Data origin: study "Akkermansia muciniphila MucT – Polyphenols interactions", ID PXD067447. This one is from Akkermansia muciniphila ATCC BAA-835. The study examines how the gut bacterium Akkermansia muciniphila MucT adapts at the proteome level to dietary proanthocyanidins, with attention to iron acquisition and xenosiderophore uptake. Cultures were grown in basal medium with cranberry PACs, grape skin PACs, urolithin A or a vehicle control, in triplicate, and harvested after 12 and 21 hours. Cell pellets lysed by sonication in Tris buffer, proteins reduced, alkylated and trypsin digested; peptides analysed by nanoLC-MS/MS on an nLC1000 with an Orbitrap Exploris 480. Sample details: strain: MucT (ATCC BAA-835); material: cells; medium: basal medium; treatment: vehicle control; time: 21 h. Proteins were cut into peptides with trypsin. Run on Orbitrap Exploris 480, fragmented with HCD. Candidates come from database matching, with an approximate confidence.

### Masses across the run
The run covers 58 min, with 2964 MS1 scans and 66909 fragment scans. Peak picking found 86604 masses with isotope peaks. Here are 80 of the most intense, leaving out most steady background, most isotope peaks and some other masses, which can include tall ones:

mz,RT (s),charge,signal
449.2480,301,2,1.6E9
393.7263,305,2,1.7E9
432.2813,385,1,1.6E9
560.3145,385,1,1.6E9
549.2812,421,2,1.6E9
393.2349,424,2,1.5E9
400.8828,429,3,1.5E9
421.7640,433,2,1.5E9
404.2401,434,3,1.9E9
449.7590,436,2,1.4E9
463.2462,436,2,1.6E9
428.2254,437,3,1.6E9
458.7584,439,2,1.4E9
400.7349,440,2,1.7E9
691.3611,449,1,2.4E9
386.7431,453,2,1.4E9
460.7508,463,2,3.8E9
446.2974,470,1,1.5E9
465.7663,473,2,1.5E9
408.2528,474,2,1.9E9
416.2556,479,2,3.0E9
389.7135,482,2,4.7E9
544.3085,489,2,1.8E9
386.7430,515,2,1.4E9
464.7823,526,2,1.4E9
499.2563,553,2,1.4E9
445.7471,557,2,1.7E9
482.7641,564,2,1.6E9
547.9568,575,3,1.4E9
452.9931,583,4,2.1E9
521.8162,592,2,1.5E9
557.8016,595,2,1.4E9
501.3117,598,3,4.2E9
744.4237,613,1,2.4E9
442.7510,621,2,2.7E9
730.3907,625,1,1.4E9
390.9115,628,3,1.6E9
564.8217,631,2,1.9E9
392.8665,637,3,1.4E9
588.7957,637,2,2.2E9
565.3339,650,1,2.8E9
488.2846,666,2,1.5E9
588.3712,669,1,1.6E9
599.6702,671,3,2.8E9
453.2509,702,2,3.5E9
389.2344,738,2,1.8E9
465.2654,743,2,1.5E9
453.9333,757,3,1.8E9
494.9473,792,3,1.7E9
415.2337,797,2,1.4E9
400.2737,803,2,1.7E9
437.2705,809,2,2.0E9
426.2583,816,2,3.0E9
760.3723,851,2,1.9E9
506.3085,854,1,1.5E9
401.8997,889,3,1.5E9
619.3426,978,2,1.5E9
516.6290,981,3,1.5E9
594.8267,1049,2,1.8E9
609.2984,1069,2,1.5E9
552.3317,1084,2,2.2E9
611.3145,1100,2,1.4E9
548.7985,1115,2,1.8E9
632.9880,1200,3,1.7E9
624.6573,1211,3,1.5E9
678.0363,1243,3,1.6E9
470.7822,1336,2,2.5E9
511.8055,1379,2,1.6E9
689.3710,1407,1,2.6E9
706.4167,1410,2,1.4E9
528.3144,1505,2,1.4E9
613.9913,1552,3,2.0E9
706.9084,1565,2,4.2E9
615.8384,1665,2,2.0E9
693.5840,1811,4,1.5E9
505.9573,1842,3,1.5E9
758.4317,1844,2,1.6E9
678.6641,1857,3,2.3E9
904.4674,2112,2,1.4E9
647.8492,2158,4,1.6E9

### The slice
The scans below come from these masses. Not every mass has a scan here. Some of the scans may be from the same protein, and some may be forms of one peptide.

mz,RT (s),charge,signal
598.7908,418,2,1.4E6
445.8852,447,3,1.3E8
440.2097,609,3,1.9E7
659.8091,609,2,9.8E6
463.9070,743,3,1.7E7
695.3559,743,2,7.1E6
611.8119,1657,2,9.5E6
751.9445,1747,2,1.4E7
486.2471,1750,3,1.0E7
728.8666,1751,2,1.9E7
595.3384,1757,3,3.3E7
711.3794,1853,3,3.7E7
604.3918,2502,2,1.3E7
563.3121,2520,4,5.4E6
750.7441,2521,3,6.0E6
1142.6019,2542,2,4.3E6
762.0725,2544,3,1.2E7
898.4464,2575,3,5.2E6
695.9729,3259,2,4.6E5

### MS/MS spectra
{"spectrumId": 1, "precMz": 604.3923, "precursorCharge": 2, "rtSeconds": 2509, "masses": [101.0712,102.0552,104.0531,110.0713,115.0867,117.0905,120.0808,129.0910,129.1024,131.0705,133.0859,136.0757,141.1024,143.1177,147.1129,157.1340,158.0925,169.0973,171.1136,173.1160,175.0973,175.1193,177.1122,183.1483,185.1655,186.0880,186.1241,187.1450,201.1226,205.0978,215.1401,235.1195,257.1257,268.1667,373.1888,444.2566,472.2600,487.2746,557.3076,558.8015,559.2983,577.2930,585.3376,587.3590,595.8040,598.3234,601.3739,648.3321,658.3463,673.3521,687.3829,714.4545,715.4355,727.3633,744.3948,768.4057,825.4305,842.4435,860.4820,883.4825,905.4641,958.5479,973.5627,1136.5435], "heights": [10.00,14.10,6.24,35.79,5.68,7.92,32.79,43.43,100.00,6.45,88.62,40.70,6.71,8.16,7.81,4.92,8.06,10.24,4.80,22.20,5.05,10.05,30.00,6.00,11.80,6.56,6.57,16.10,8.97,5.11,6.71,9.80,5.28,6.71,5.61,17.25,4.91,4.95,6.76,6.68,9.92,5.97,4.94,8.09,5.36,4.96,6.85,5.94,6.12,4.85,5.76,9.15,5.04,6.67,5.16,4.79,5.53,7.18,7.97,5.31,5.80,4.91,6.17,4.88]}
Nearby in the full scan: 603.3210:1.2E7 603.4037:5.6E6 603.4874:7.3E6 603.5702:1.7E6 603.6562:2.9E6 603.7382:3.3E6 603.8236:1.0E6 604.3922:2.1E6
Putative peptide: unassigned

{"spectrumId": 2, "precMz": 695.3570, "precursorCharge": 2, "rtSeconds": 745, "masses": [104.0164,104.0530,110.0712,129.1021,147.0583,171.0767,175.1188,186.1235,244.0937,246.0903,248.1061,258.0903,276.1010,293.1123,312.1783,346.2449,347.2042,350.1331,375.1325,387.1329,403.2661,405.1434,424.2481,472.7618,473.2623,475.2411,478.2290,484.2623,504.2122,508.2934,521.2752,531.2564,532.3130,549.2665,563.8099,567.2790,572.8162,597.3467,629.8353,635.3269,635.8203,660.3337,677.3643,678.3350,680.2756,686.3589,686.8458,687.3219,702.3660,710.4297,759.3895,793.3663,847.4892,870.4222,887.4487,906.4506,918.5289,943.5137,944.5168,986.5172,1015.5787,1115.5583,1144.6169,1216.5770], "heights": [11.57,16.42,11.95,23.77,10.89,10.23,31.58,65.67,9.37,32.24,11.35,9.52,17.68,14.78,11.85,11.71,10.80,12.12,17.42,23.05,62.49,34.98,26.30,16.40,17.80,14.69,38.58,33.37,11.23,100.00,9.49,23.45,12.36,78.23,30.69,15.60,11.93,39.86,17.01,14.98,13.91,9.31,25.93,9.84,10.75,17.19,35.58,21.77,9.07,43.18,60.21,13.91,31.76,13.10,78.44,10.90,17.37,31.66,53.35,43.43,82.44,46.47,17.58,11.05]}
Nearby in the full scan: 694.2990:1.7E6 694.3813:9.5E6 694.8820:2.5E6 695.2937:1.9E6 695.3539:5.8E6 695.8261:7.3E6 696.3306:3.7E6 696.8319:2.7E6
Putative peptide: MNEPAHLIHTAR, very strong
From: TatD-related deoxyribonuclease (Amuc_0822, B2UQC0)
Identified fragments:
  104.05 immonium M
  110.07 immonium H
  175.12 y1
  246.09 b2
  347.20 y3
  375.13 b3
  424.25 y7^2
  484.26 y4
  508.29 y9^2
  563.81 y10-H2O^2
  572.82 y10^2
  597.35 y5
  629.84 y11^2
  680.28 b6
  686.85 p-NH3^2
  710.43 y6
  793.37 b7
  847.49 y7
  906.45 b8
  918.53 y8
  1015.58 y9
  1144.62 y10

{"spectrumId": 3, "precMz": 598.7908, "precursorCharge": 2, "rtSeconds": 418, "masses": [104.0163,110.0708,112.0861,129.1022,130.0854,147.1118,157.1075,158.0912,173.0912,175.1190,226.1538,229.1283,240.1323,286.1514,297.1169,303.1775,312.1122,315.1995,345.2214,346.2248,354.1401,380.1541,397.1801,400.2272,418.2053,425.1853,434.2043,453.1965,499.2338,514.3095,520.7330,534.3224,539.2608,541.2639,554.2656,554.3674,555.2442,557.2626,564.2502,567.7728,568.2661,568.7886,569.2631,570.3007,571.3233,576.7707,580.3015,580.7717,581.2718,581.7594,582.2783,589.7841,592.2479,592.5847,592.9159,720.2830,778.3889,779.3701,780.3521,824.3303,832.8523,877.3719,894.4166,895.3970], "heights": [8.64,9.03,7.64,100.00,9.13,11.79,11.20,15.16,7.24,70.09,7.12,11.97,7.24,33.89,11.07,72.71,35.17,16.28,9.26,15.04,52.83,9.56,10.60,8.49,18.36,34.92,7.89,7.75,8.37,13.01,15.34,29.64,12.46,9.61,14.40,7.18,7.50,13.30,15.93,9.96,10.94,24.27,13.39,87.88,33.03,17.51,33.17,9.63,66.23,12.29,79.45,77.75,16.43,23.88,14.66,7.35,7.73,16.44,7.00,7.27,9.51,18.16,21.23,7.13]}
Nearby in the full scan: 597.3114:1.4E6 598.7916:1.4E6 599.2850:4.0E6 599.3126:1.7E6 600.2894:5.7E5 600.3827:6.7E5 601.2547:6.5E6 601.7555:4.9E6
Putative peptide: RRTYSDDQR, moderate
From: AsmA-like C-terminal domain-containing protein (Amuc_1639, B2UM15), if the peptide is right
Identified fragments:
  112.09 immonium R-NH3
  157.11 y1-H2O
  158.09 y1-NH3
  175.12 y1
  286.15 y2-NH3
  303.18 y2
  418.21 y3
  520.73 y8^2
  589.78 p-H2O^2
  779.37 b6
  877.37 b7-NH3
  894.42 b7

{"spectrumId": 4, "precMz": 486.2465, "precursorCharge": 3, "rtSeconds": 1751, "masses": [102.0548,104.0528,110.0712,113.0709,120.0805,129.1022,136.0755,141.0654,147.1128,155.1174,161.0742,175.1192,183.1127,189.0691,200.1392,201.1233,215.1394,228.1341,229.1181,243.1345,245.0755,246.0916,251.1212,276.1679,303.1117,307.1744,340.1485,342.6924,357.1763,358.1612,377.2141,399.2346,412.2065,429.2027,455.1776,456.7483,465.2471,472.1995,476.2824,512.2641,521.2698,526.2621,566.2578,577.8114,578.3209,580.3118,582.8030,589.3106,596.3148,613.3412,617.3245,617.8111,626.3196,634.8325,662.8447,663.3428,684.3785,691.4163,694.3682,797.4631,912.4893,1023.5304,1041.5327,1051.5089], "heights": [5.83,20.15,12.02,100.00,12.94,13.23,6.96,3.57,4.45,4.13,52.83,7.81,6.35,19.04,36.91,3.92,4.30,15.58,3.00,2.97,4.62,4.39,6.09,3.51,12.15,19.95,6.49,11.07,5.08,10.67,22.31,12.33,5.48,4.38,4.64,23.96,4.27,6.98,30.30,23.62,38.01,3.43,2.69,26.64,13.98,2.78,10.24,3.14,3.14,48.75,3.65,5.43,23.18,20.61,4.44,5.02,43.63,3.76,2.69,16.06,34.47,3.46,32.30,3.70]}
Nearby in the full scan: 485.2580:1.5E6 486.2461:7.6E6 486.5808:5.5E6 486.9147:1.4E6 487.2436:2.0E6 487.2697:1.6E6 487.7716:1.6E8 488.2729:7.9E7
Putative peptide: GMNLEDLAHVTTR, very strong
From: TatD-related deoxyribonuclease (Amuc_0822, B2UQC0)
Identified fragments:
  102.05 immonium E
  104.05 immonium M
  110.07 immonium H
  161.07 a2
  175.12 y1
  183.11 internal VT-H2O
  189.07 b2
  200.14 internal NL-CO
  201.12 internal VT
  215.14 internal LE-CO
  228.13 internal NL
  229.12 internal DL
  243.13 internal LE
  245.08 internal ED
  246.09 internal MN
  276.17 y2
  303.11 b3
  307.17 y5^2
  340.15 internal LED-H2O
  342.69 y6^2
  357.18 internal NLE
  358.16 internal LED
  377.21 y3
  399.23 y7^2
  456.75 y8^2
  476.28 y4
  512.26 y9-H2O^2
  521.27 y9^2
  577.81 y10^2
  596.31 y5-NH3
  613.34 y5
  626.32 y11-NH3^2
  634.83 y11^2
  684.38 y6
  797.46 y7
  912.49 y8
  1023.53 y9-H2O
  1041.53 y9

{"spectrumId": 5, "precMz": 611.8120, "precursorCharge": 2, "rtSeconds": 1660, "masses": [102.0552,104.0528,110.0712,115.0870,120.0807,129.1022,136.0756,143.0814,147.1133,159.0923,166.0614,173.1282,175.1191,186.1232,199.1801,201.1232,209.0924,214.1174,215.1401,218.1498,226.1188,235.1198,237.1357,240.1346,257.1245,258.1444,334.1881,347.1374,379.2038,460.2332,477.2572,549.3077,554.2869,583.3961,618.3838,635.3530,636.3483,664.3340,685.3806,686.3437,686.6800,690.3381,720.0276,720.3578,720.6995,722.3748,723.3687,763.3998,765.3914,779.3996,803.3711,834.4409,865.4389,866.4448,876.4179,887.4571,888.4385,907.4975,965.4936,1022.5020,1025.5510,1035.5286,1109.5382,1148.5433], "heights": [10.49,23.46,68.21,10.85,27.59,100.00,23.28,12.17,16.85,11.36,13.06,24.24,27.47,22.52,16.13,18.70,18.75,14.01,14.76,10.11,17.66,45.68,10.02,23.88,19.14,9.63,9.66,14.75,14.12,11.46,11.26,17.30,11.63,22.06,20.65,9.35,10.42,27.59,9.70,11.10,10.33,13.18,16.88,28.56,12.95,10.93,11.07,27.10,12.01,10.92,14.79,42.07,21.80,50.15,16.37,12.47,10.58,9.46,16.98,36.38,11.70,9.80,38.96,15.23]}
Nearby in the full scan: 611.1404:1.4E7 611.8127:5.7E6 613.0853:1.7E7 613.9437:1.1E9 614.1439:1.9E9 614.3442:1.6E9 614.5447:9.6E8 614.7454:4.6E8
Putative peptide: ISGMAVDGLTMK, very strong
From: AsmA-like C-terminal domain-containing protein (Amuc_1639, B2UM15)
Identified fragments:
  104.05 immonium M
  129.10 y1-H2O
  147.11 y1
  173.13 a2
  201.12 b2
  240.13 b3-H2O
  258.14 b3
  347.14 internal SGMA
  379.20 y3
  549.31 y5
  664.33 y6
  763.40 y7
  834.44 y8
  965.49 y9
  1022.50 y10
  1109.54 y11

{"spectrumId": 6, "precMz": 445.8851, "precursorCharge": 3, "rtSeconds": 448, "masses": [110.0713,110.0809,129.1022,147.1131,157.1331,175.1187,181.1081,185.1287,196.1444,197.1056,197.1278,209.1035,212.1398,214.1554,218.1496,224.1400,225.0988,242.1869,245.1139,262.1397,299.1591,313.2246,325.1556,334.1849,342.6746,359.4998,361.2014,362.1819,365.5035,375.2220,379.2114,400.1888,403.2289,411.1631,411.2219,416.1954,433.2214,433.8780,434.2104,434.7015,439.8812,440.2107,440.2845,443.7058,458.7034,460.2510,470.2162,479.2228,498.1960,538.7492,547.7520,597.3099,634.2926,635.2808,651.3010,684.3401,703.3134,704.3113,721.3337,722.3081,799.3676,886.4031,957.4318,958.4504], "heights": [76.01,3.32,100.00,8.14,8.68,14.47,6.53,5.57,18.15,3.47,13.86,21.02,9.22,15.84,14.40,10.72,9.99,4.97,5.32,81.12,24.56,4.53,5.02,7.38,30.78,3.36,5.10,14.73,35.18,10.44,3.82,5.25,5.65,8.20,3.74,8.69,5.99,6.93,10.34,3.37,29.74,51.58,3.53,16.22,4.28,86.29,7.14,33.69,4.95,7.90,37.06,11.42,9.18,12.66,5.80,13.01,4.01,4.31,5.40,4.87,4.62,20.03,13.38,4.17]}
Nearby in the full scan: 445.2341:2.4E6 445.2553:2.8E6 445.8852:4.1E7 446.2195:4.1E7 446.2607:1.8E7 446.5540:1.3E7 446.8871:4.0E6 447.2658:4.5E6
Putative peptide: QLHASDSHGVER, very strong
From: AsmA-like C-terminal domain-containing protein (Amuc_1639, B2UM15)
Identified fragments:
  110.07 immonium H
  175.12 y1
  181.11 internal HA-CO
  209.10 internal HA
  214.16 a2
  224.14 b2-H2O
  225.10 internal SH
  299.16 y5^2
  342.67 y6^2
  361.20 b3-H2O
  362.18 b3-NH3
  365.50 y10^3
  379.21 b3
  400.19 y7^2
  403.23 y3
  411.16 internal HASD
  433.22 b4-NH3
  434.70 y8-H2O^2
  439.88 p-H2O^3
  440.21 p-NH3^3
  443.71 y8^2
  458.70 b9-NH3^2
  460.25 y4
  470.22 y9-H2O^2
  479.22 y9^2
  538.75 y10-H2O^2
  547.75 y10^2
  597.31 y5
  634.29 b6-H2O
  635.28 b6-NH3
  684.34 y6
  721.33 b7-H2O
  722.31 b7-NH3
  799.37 y7
  886.40 y8
  957.43 y9

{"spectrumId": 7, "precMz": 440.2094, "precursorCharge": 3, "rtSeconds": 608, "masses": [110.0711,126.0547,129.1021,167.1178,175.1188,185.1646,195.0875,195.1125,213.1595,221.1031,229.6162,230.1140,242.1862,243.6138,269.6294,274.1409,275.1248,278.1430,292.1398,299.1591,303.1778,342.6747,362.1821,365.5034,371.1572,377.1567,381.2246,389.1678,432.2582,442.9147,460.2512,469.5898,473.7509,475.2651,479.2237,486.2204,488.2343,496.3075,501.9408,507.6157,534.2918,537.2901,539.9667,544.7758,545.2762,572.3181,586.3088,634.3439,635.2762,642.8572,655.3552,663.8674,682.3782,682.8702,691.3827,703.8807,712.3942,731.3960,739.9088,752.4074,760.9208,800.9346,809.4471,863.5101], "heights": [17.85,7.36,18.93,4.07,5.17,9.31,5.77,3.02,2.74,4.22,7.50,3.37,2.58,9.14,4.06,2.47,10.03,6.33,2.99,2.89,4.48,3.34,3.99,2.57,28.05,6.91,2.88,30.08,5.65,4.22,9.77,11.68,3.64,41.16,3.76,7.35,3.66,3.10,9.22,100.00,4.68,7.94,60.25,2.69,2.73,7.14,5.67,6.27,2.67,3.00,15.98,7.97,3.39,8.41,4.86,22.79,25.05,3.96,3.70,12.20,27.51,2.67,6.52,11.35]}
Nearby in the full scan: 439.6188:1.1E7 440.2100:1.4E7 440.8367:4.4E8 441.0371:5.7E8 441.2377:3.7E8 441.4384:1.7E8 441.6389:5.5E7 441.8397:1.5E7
Relative to scan 6, the neutral mass is about 17.03 Da lighter. Shared peaks include scan 6's y1, y4, y5^2, y6^2, y9^2 and y10^3. Moved by the same mass: that scan's b3 to 362.18.
Putative peptide: [Gln->pyro-Glu]-QLHASDSHGVER, strong
From: AsmA-like C-terminal domain-containing protein (Amuc_1639, B2UM15)
Identified fragments:
  110.07 immonium H
  175.12 y1
  299.16 y5^2
  342.67 y6^2
  362.18 b3
  365.50 y10^3
  460.25 y4
  479.22 y9^2
  635.28 b6

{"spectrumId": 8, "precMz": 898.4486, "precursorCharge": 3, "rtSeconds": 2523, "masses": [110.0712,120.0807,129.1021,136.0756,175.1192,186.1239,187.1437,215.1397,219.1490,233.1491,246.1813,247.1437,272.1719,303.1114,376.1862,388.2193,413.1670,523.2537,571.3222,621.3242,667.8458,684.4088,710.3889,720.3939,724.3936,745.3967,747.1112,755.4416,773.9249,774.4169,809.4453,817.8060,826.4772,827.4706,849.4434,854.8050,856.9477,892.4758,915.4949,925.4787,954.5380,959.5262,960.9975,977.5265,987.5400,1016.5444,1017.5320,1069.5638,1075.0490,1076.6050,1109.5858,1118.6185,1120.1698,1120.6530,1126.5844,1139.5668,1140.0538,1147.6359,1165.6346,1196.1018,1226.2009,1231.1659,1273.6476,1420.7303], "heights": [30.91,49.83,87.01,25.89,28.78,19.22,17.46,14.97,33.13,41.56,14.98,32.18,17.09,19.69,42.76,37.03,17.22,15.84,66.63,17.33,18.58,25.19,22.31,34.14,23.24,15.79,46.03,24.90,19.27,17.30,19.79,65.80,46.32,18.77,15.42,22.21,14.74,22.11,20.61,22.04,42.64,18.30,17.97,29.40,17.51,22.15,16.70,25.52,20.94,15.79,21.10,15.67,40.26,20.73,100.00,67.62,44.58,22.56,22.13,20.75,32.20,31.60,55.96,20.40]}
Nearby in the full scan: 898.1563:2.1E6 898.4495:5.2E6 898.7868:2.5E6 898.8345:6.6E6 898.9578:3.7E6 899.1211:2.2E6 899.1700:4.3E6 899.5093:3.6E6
Compared with scan 4, the neutral mass is about 1236.61 Da heavier. Recurring here: scan 4's b3. Shifted by that mass, divided by the ion's charge: scan 4's y5^2 to 925.48 (y16^2 here), y6^2 to 961.00 (y17^2 here), y7^2 to 1017.53 (y18^2 here), y8^2 to 1075.05 (y19^2 here), y9^2 to 1139.57 (y20^2 here).
Putative peptide: GMNLEDLAHVTTRNAETFYNLGKV, strong
From: TatD-related deoxyribonuclease (Amuc_0822, B2UQC0)
Identified fragments:
  110.07 immonium H
  120.08 immonium F
  136.08 immonium Y
  246.18 y2
  303.11 b3
  856.95 y15^2
  925.48 y16^2
  961.00 y17^2
  1017.53 y18^2
  1075.05 y19^2
  1139.57 y20^2
  1196.10 y21^2

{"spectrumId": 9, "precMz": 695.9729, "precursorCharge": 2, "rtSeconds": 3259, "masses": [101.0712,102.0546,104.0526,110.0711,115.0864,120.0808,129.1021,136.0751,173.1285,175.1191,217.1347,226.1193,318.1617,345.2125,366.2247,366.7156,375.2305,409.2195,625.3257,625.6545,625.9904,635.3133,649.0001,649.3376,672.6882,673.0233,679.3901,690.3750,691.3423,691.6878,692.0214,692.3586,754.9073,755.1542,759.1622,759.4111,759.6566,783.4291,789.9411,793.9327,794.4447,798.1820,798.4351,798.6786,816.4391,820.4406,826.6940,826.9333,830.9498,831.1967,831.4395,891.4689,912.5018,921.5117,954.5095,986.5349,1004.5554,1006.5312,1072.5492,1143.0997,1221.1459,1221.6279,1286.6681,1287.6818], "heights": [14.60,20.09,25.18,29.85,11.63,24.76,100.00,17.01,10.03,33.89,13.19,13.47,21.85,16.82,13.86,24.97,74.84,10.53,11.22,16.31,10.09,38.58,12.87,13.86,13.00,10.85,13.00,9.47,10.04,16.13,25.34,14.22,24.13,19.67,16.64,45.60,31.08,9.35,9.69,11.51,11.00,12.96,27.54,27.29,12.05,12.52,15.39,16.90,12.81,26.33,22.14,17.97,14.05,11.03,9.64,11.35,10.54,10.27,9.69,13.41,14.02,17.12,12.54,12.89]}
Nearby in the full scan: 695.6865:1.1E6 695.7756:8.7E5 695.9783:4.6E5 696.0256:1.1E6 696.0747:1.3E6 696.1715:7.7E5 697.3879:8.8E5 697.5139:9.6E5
Putative peptide: unidentified

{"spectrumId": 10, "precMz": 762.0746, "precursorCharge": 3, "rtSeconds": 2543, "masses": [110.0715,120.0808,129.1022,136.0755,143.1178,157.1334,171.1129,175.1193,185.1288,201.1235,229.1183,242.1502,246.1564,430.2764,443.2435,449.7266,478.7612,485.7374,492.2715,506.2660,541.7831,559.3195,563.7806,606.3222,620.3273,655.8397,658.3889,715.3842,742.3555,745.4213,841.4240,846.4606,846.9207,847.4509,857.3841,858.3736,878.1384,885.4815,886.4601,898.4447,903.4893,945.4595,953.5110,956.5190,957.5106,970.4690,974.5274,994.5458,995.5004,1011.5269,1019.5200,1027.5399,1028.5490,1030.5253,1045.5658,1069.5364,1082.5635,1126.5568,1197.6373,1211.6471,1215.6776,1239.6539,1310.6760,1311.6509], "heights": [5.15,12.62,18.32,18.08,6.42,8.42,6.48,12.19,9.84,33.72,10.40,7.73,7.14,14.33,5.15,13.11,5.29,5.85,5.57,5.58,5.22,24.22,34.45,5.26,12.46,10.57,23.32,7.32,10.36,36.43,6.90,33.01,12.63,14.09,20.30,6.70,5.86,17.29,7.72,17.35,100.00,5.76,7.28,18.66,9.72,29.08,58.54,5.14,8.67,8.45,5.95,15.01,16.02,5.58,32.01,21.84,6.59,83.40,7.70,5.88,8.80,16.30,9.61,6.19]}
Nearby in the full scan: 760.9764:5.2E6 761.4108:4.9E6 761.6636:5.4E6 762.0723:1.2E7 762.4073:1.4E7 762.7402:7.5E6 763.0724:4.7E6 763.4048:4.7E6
Putative peptide: DIPDRMEIVGLAAGTSVEALAR, very strong
From: 1-deoxy-D-xylulose 5-phosphate reductoisomerase (dxr, B2UMJ9)
Identified fragments:
  143.12 internal GL-CO
  157.13 internal LA-CO
  171.11 internal GL
  175.12 y1
  185.13 internal LA
  201.12 a2
  229.12 b2
  242.15 internal GLA
  246.16 y2
  430.28 y4
  443.24 y9-H2O^2
  478.76 y10-H2O^2
  485.74 b8^2
  559.32 y5
  563.78 b10^2
  620.33 b11^2
  655.84 b12^2
  658.39 y6
  742.36 internal PDRMEI
  745.42 y7
  857.38 b7
  885.48 y9-H2O
  886.46 y9-NH3
  903.49 y9
  956.52 y10-H2O
  970.47 b8
  974.53 y10
  1028.55 y20^2
  1045.57 y11
  1069.54 b9
  1126.56 b10
  1215.68 y13
  1310.68 b12

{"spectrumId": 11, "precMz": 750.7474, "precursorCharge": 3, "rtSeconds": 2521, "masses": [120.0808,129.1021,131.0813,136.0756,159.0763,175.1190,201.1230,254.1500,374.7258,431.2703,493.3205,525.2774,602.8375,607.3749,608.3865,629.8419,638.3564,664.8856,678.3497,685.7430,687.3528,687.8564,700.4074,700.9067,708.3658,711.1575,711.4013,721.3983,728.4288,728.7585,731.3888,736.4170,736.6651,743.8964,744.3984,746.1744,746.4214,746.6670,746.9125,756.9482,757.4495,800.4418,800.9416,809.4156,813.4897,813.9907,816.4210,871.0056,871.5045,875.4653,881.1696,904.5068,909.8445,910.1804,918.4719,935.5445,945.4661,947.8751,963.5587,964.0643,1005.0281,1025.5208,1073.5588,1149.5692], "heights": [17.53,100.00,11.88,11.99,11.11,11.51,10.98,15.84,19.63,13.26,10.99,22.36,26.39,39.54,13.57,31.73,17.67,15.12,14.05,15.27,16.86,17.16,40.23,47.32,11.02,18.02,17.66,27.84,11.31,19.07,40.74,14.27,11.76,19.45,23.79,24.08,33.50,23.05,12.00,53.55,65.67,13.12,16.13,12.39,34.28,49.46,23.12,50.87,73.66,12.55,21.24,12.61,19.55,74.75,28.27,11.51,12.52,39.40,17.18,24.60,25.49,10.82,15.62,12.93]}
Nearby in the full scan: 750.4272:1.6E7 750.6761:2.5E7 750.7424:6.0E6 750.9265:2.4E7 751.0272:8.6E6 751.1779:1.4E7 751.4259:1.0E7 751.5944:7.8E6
Putative peptide: KITIDSATLFNKGLEMIEAR, weak
From: 1-deoxy-D-xylulose 5-phosphate reductoisomerase (dxr, B2UMJ9), if the peptide is right
Identified fragments:
  120.08 immonium F
  175.12 y1
  602.84 b11^2
  711.40 b7-H2O
  918.47 y8
  1005.03 y18^2

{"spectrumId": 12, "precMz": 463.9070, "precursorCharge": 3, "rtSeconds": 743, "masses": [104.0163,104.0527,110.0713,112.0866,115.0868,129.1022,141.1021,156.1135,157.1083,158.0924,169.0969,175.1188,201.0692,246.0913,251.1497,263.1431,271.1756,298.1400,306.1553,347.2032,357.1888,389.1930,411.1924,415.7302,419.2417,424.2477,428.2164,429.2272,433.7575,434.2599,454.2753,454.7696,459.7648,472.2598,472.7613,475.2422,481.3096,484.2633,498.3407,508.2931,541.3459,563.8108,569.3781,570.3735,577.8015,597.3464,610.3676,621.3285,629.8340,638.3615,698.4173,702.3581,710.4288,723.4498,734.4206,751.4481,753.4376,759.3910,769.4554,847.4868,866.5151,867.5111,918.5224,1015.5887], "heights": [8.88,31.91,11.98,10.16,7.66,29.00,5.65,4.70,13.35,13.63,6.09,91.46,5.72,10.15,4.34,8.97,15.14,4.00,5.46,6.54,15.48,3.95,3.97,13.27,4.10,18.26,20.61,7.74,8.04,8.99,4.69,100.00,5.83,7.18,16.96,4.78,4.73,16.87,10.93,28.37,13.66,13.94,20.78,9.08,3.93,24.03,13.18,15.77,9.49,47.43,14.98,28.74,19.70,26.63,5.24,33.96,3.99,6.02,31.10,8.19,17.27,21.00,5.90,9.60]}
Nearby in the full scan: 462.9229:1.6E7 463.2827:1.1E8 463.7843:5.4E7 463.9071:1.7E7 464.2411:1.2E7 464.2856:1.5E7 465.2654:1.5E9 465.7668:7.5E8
Same neutral mass as scan 2, at another charge and at about the same time. Shared peaks include scan 2's y5, y6, y7, y7^2, y8, y9, y9^2 and y11^2.
Putative peptide: MNEPAHLIHTAR, very strong
From: TatD-related deoxyribonuclease (Amuc_0822, B2UQC0)
Identified fragments:
  104.05 immonium M
  110.07 immonium H
  112.09 immonium R-NH3
  157.11 y1-H2O
  158.09 y1-NH3
  175.12 y1
  246.09 b2
  298.14 internal EPA
  306.16 internal PAH
  347.20 y3
  415.73 y7-NH3^2
  419.24 internal PAHL
  424.25 y7^2
  459.76 y8^2
  484.26 y4
  508.29 y9^2
  563.81 y10-H2O^2
  597.35 y5
  621.33 y11-NH3^2
  629.83 y11^2
  710.43 y6
  847.49 y7
  918.52 y8
  1015.59 y9
Likely also present: RAEAPLLR, charge 2, m/z 463.28; its peaks: b3 357.19, y4 498.34, y5 569.38, b6 638.36, y6 698.42, b7 751.45, y7 769.46

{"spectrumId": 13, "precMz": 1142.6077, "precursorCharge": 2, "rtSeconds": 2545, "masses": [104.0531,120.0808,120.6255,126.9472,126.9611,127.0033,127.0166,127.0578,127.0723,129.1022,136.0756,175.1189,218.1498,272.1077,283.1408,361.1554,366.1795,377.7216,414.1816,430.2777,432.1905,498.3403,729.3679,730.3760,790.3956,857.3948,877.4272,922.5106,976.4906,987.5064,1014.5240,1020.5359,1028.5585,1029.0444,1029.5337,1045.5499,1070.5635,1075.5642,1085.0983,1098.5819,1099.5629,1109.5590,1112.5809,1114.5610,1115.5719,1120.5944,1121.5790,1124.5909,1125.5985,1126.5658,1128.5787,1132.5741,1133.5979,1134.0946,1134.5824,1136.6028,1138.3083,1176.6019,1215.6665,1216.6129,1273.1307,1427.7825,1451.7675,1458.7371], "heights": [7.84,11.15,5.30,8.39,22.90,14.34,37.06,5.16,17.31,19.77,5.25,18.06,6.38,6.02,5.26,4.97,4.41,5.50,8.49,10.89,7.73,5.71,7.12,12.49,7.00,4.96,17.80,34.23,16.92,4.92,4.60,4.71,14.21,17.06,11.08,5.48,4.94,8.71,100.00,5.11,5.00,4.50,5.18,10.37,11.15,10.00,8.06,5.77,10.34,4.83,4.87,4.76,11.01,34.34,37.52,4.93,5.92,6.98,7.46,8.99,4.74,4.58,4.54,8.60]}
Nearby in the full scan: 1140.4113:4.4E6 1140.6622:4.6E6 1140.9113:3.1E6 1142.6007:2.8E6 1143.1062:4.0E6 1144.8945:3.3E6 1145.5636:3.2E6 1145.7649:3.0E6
The same neutral mass as scan 10, at another charge and at about the same time. Recurring here: scan 10's b7, b10, y1, y4, y11, y13 and y20^2.
Putative peptide: DIPDRMEIVGLAAGTSVEALAR, strong
From: 1-deoxy-D-xylulose 5-phosphate reductoisomerase (dxr, B2UMJ9)
Identified fragments:
  104.05 immonium M
  175.12 y1
  430.28 y4
  857.39 b7
  922.51 y18^2
  1028.56 y20^2
  1045.55 y11
  1085.10 y21^2
  1126.57 b10
  1133.60 p-H2O^2
  1134.09 p-NH3^2
  1215.67 y13

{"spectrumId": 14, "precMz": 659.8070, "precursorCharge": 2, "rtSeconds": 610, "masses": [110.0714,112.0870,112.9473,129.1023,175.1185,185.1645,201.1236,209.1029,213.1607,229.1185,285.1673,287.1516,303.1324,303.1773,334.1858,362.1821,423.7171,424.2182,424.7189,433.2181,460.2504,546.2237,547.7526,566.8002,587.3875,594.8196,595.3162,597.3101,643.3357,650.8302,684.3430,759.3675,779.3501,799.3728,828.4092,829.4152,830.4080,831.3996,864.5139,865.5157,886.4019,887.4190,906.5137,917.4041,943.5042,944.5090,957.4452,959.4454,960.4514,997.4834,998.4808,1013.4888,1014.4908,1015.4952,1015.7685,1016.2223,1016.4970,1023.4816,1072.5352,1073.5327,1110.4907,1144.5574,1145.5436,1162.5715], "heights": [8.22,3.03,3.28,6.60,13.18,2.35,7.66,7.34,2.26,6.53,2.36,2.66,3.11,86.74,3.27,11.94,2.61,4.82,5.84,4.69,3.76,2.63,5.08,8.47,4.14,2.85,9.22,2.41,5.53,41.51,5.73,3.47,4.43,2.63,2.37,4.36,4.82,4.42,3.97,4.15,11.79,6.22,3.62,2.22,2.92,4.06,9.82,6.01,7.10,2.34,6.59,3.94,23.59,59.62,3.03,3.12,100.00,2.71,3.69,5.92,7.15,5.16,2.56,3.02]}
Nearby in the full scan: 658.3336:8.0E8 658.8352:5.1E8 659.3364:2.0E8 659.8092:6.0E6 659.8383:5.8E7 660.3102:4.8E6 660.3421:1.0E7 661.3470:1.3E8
The same neutral mass as scan 7, in a different charge state and at about the same time. The peaks in common include that scan's b3, y1 and y4.
Putative peptide: [Gln->pyro-Glu]-QLHASDSHGVER, strong
From: AsmA-like C-terminal domain-containing protein (Amuc_1639, B2UM15)
Identified fragments:
  110.07 immonium H
  112.09 immonium R-NH3
  175.12 y1
  334.19 a3
  362.18 b3
  433.22 b4
  460.25 y4
  547.75 y10^2
  597.31 y5
  684.34 y6
  799.37 y7
  886.40 y8
  957.45 y9

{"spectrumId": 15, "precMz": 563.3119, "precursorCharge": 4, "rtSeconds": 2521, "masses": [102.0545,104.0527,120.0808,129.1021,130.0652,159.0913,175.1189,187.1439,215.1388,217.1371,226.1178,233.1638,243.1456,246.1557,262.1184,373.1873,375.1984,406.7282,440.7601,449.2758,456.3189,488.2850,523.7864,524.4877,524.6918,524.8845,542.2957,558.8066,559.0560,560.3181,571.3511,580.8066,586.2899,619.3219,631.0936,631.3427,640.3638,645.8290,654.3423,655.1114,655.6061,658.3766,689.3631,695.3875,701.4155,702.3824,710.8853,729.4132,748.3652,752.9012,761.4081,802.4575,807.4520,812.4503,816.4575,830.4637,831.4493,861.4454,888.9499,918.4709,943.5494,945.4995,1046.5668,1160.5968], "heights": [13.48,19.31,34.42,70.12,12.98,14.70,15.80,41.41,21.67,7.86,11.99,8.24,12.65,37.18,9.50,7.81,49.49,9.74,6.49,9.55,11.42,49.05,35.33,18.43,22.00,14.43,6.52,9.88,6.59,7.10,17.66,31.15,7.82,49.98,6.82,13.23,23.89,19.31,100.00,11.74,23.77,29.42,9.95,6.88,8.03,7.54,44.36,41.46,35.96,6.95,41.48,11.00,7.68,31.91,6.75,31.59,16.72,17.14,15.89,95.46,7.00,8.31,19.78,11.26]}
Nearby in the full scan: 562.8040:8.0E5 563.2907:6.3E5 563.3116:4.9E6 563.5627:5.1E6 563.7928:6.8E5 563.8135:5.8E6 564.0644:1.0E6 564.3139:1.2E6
Putative peptide: KITIDSATLFNKGLEMIEAR, very strong
From: 1-deoxy-D-xylulose 5-phosphate reductoisomerase (dxr, B2UMJ9)
Identified fragments:
  102.05 immonium E
  104.05 immonium M
  120.08 immonium F
  175.12 y1
  187.14 internal IT-CO
  215.14 internal IT
  243.15 internal NK
  246.16 y2
  262.12 internal FN
  375.20 y3
  406.73 b8-H2O^2
  456.32 b4
  488.29 y4
  523.79 y9^2
  558.81 p-H2O^4
  559.06 p-NH3^4
  571.35 b5
  580.81 y10^2
  619.32 y5
  640.36 b6-H2O
  645.83 y11-NH3^2
  654.34 y11^2
  658.38 b6
  695.39 b13^2
  701.42 a7
  710.89 y12^2
  729.41 b7
  748.37 y6
  752.90 y13-NH3^2
  761.41 y13^2
  807.45 b15-H2O^2
  812.45 b8-H2O
  816.46 b15^2
  830.46 b8
  861.45 y7
  888.95 y16-H2O^2
  918.47 y8
  943.55 b9
  945.50 y17-H2O^2
  1046.57 y9
  1160.60 y10

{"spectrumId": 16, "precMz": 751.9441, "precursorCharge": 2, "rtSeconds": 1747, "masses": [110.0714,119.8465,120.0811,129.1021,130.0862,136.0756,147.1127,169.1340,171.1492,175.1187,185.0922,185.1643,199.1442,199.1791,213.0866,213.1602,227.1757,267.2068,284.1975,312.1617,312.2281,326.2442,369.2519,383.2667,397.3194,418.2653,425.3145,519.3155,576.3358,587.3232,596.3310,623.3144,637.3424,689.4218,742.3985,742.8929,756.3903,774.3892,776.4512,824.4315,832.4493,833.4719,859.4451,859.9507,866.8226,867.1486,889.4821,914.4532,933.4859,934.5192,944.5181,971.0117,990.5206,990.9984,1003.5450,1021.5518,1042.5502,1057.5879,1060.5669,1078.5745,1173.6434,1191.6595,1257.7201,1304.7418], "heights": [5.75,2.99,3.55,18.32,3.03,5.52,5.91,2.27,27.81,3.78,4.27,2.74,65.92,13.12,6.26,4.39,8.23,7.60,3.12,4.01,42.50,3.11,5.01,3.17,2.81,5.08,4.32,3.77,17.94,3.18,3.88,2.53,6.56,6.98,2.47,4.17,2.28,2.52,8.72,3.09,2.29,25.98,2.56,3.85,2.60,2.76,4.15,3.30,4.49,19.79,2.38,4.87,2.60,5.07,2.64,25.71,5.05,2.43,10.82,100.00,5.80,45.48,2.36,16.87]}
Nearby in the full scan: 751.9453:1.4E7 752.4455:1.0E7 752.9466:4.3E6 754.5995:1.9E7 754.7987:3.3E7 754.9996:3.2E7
Putative peptide: VVILGSTGSIGTSALK, very strong
From: 1-deoxy-D-xylulose 5-phosphate reductoisomerase (dxr, B2UMJ9)
Identified fragments:
  129.10 y1-H2O
  130.09 y1-NH3
  147.11 y1
  171.15 a2
  185.16 internal VI-CO
  199.14 b2
  199.18 internal IL-CO
  213.16 internal VI
  227.18 internal IL
  284.20 internal ILG
  312.23 b3
  326.24 internal VIL
  383.27 internal VILG
  397.32 a4
  418.27 y4
  425.31 b4
  519.32 y5
  576.34 y6
  587.32 y13-H2O^2
  596.33 y13^2
  689.42 y7
  776.45 y8
  833.47 y9
  934.52 y10
  1003.55 y11-H2O
  1021.55 y11
  1060.57 y12-H2O
  1078.57 y12
  1173.64 y13-H2O
  1191.66 y13
  1304.74 y14

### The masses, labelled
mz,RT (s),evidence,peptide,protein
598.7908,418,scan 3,RRTYSDDQR (uncertain),"AsmA-like C-terminal domain-containing protein (B2UM15), if the peptide is right"
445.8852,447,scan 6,QLHASDSHGVER,AsmA-like C-terminal domain-containing protein (B2UM15)
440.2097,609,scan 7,[Gln->pyro-Glu]-QLHASDSHGVER,AsmA-like C-terminal domain-containing protein (B2UM15)
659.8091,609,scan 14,[Gln->pyro-Glu]-QLHASDSHGVER,AsmA-like C-terminal domain-containing protein (B2UM15)
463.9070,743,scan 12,MNEPAHLIHTAR,TatD-related deoxyribonuclease (B2UQC0)
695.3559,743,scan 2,MNEPAHLIHTAR,TatD-related deoxyribonuclease (B2UQC0)
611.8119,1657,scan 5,ISGMAVDGLTMK,AsmA-like C-terminal domain-containing protein (B2UM15)
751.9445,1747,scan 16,VVILGSTGSIGTSALK,dxr
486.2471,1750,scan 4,GMNLEDLAHVTTR,TatD-related deoxyribonuclease (B2UQC0)
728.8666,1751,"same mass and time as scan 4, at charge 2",GMNLEDLAHVTTR,TatD-related deoxyribonuclease (B2UQC0)
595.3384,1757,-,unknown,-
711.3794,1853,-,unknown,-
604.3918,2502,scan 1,unknown,-
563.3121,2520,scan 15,KITIDSATLFNKGLEMIEAR,dxr
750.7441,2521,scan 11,KITIDSATLFNKGLEMIEAR (uncertain),"dxr, if the peptide is right"
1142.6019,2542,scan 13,DIPDRMEIVGLAAGTSVEALAR,dxr
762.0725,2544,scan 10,DIPDRMEIVGLAAGTSVEALAR,dxr
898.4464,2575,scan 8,GMNLEDLAHVTTRNAETFYNLGKV,TatD-related deoxyribonuclease (B2UQC0)
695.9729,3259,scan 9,unknown,-

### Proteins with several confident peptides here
- Scans 2, 4, 8 and 12: 3 peptides of TatD-related deoxyribonuclease (Amuc_0822, B2UQC0). These scans cover residues 230-241 and 248-271 of its 271 residues.
- Scans 5, 6, 7 and 14: 2 peptides of AsmA-like C-terminal domain-containing protein (Amuc_1639, B2UM15). These scans cover residues 3-14 and 103-114 of its 527 residues. Scan 3 may belong here too.
- Scans 10, 13, 15 and 16: 3 peptides of 1-deoxy-D-xylulose 5-phosphate reductoisomerase (dxr, B2UMJ9). These scans cover residues 6-21, 25-46 and 207-226 of its 391 residues. Scan 11 may belong here too.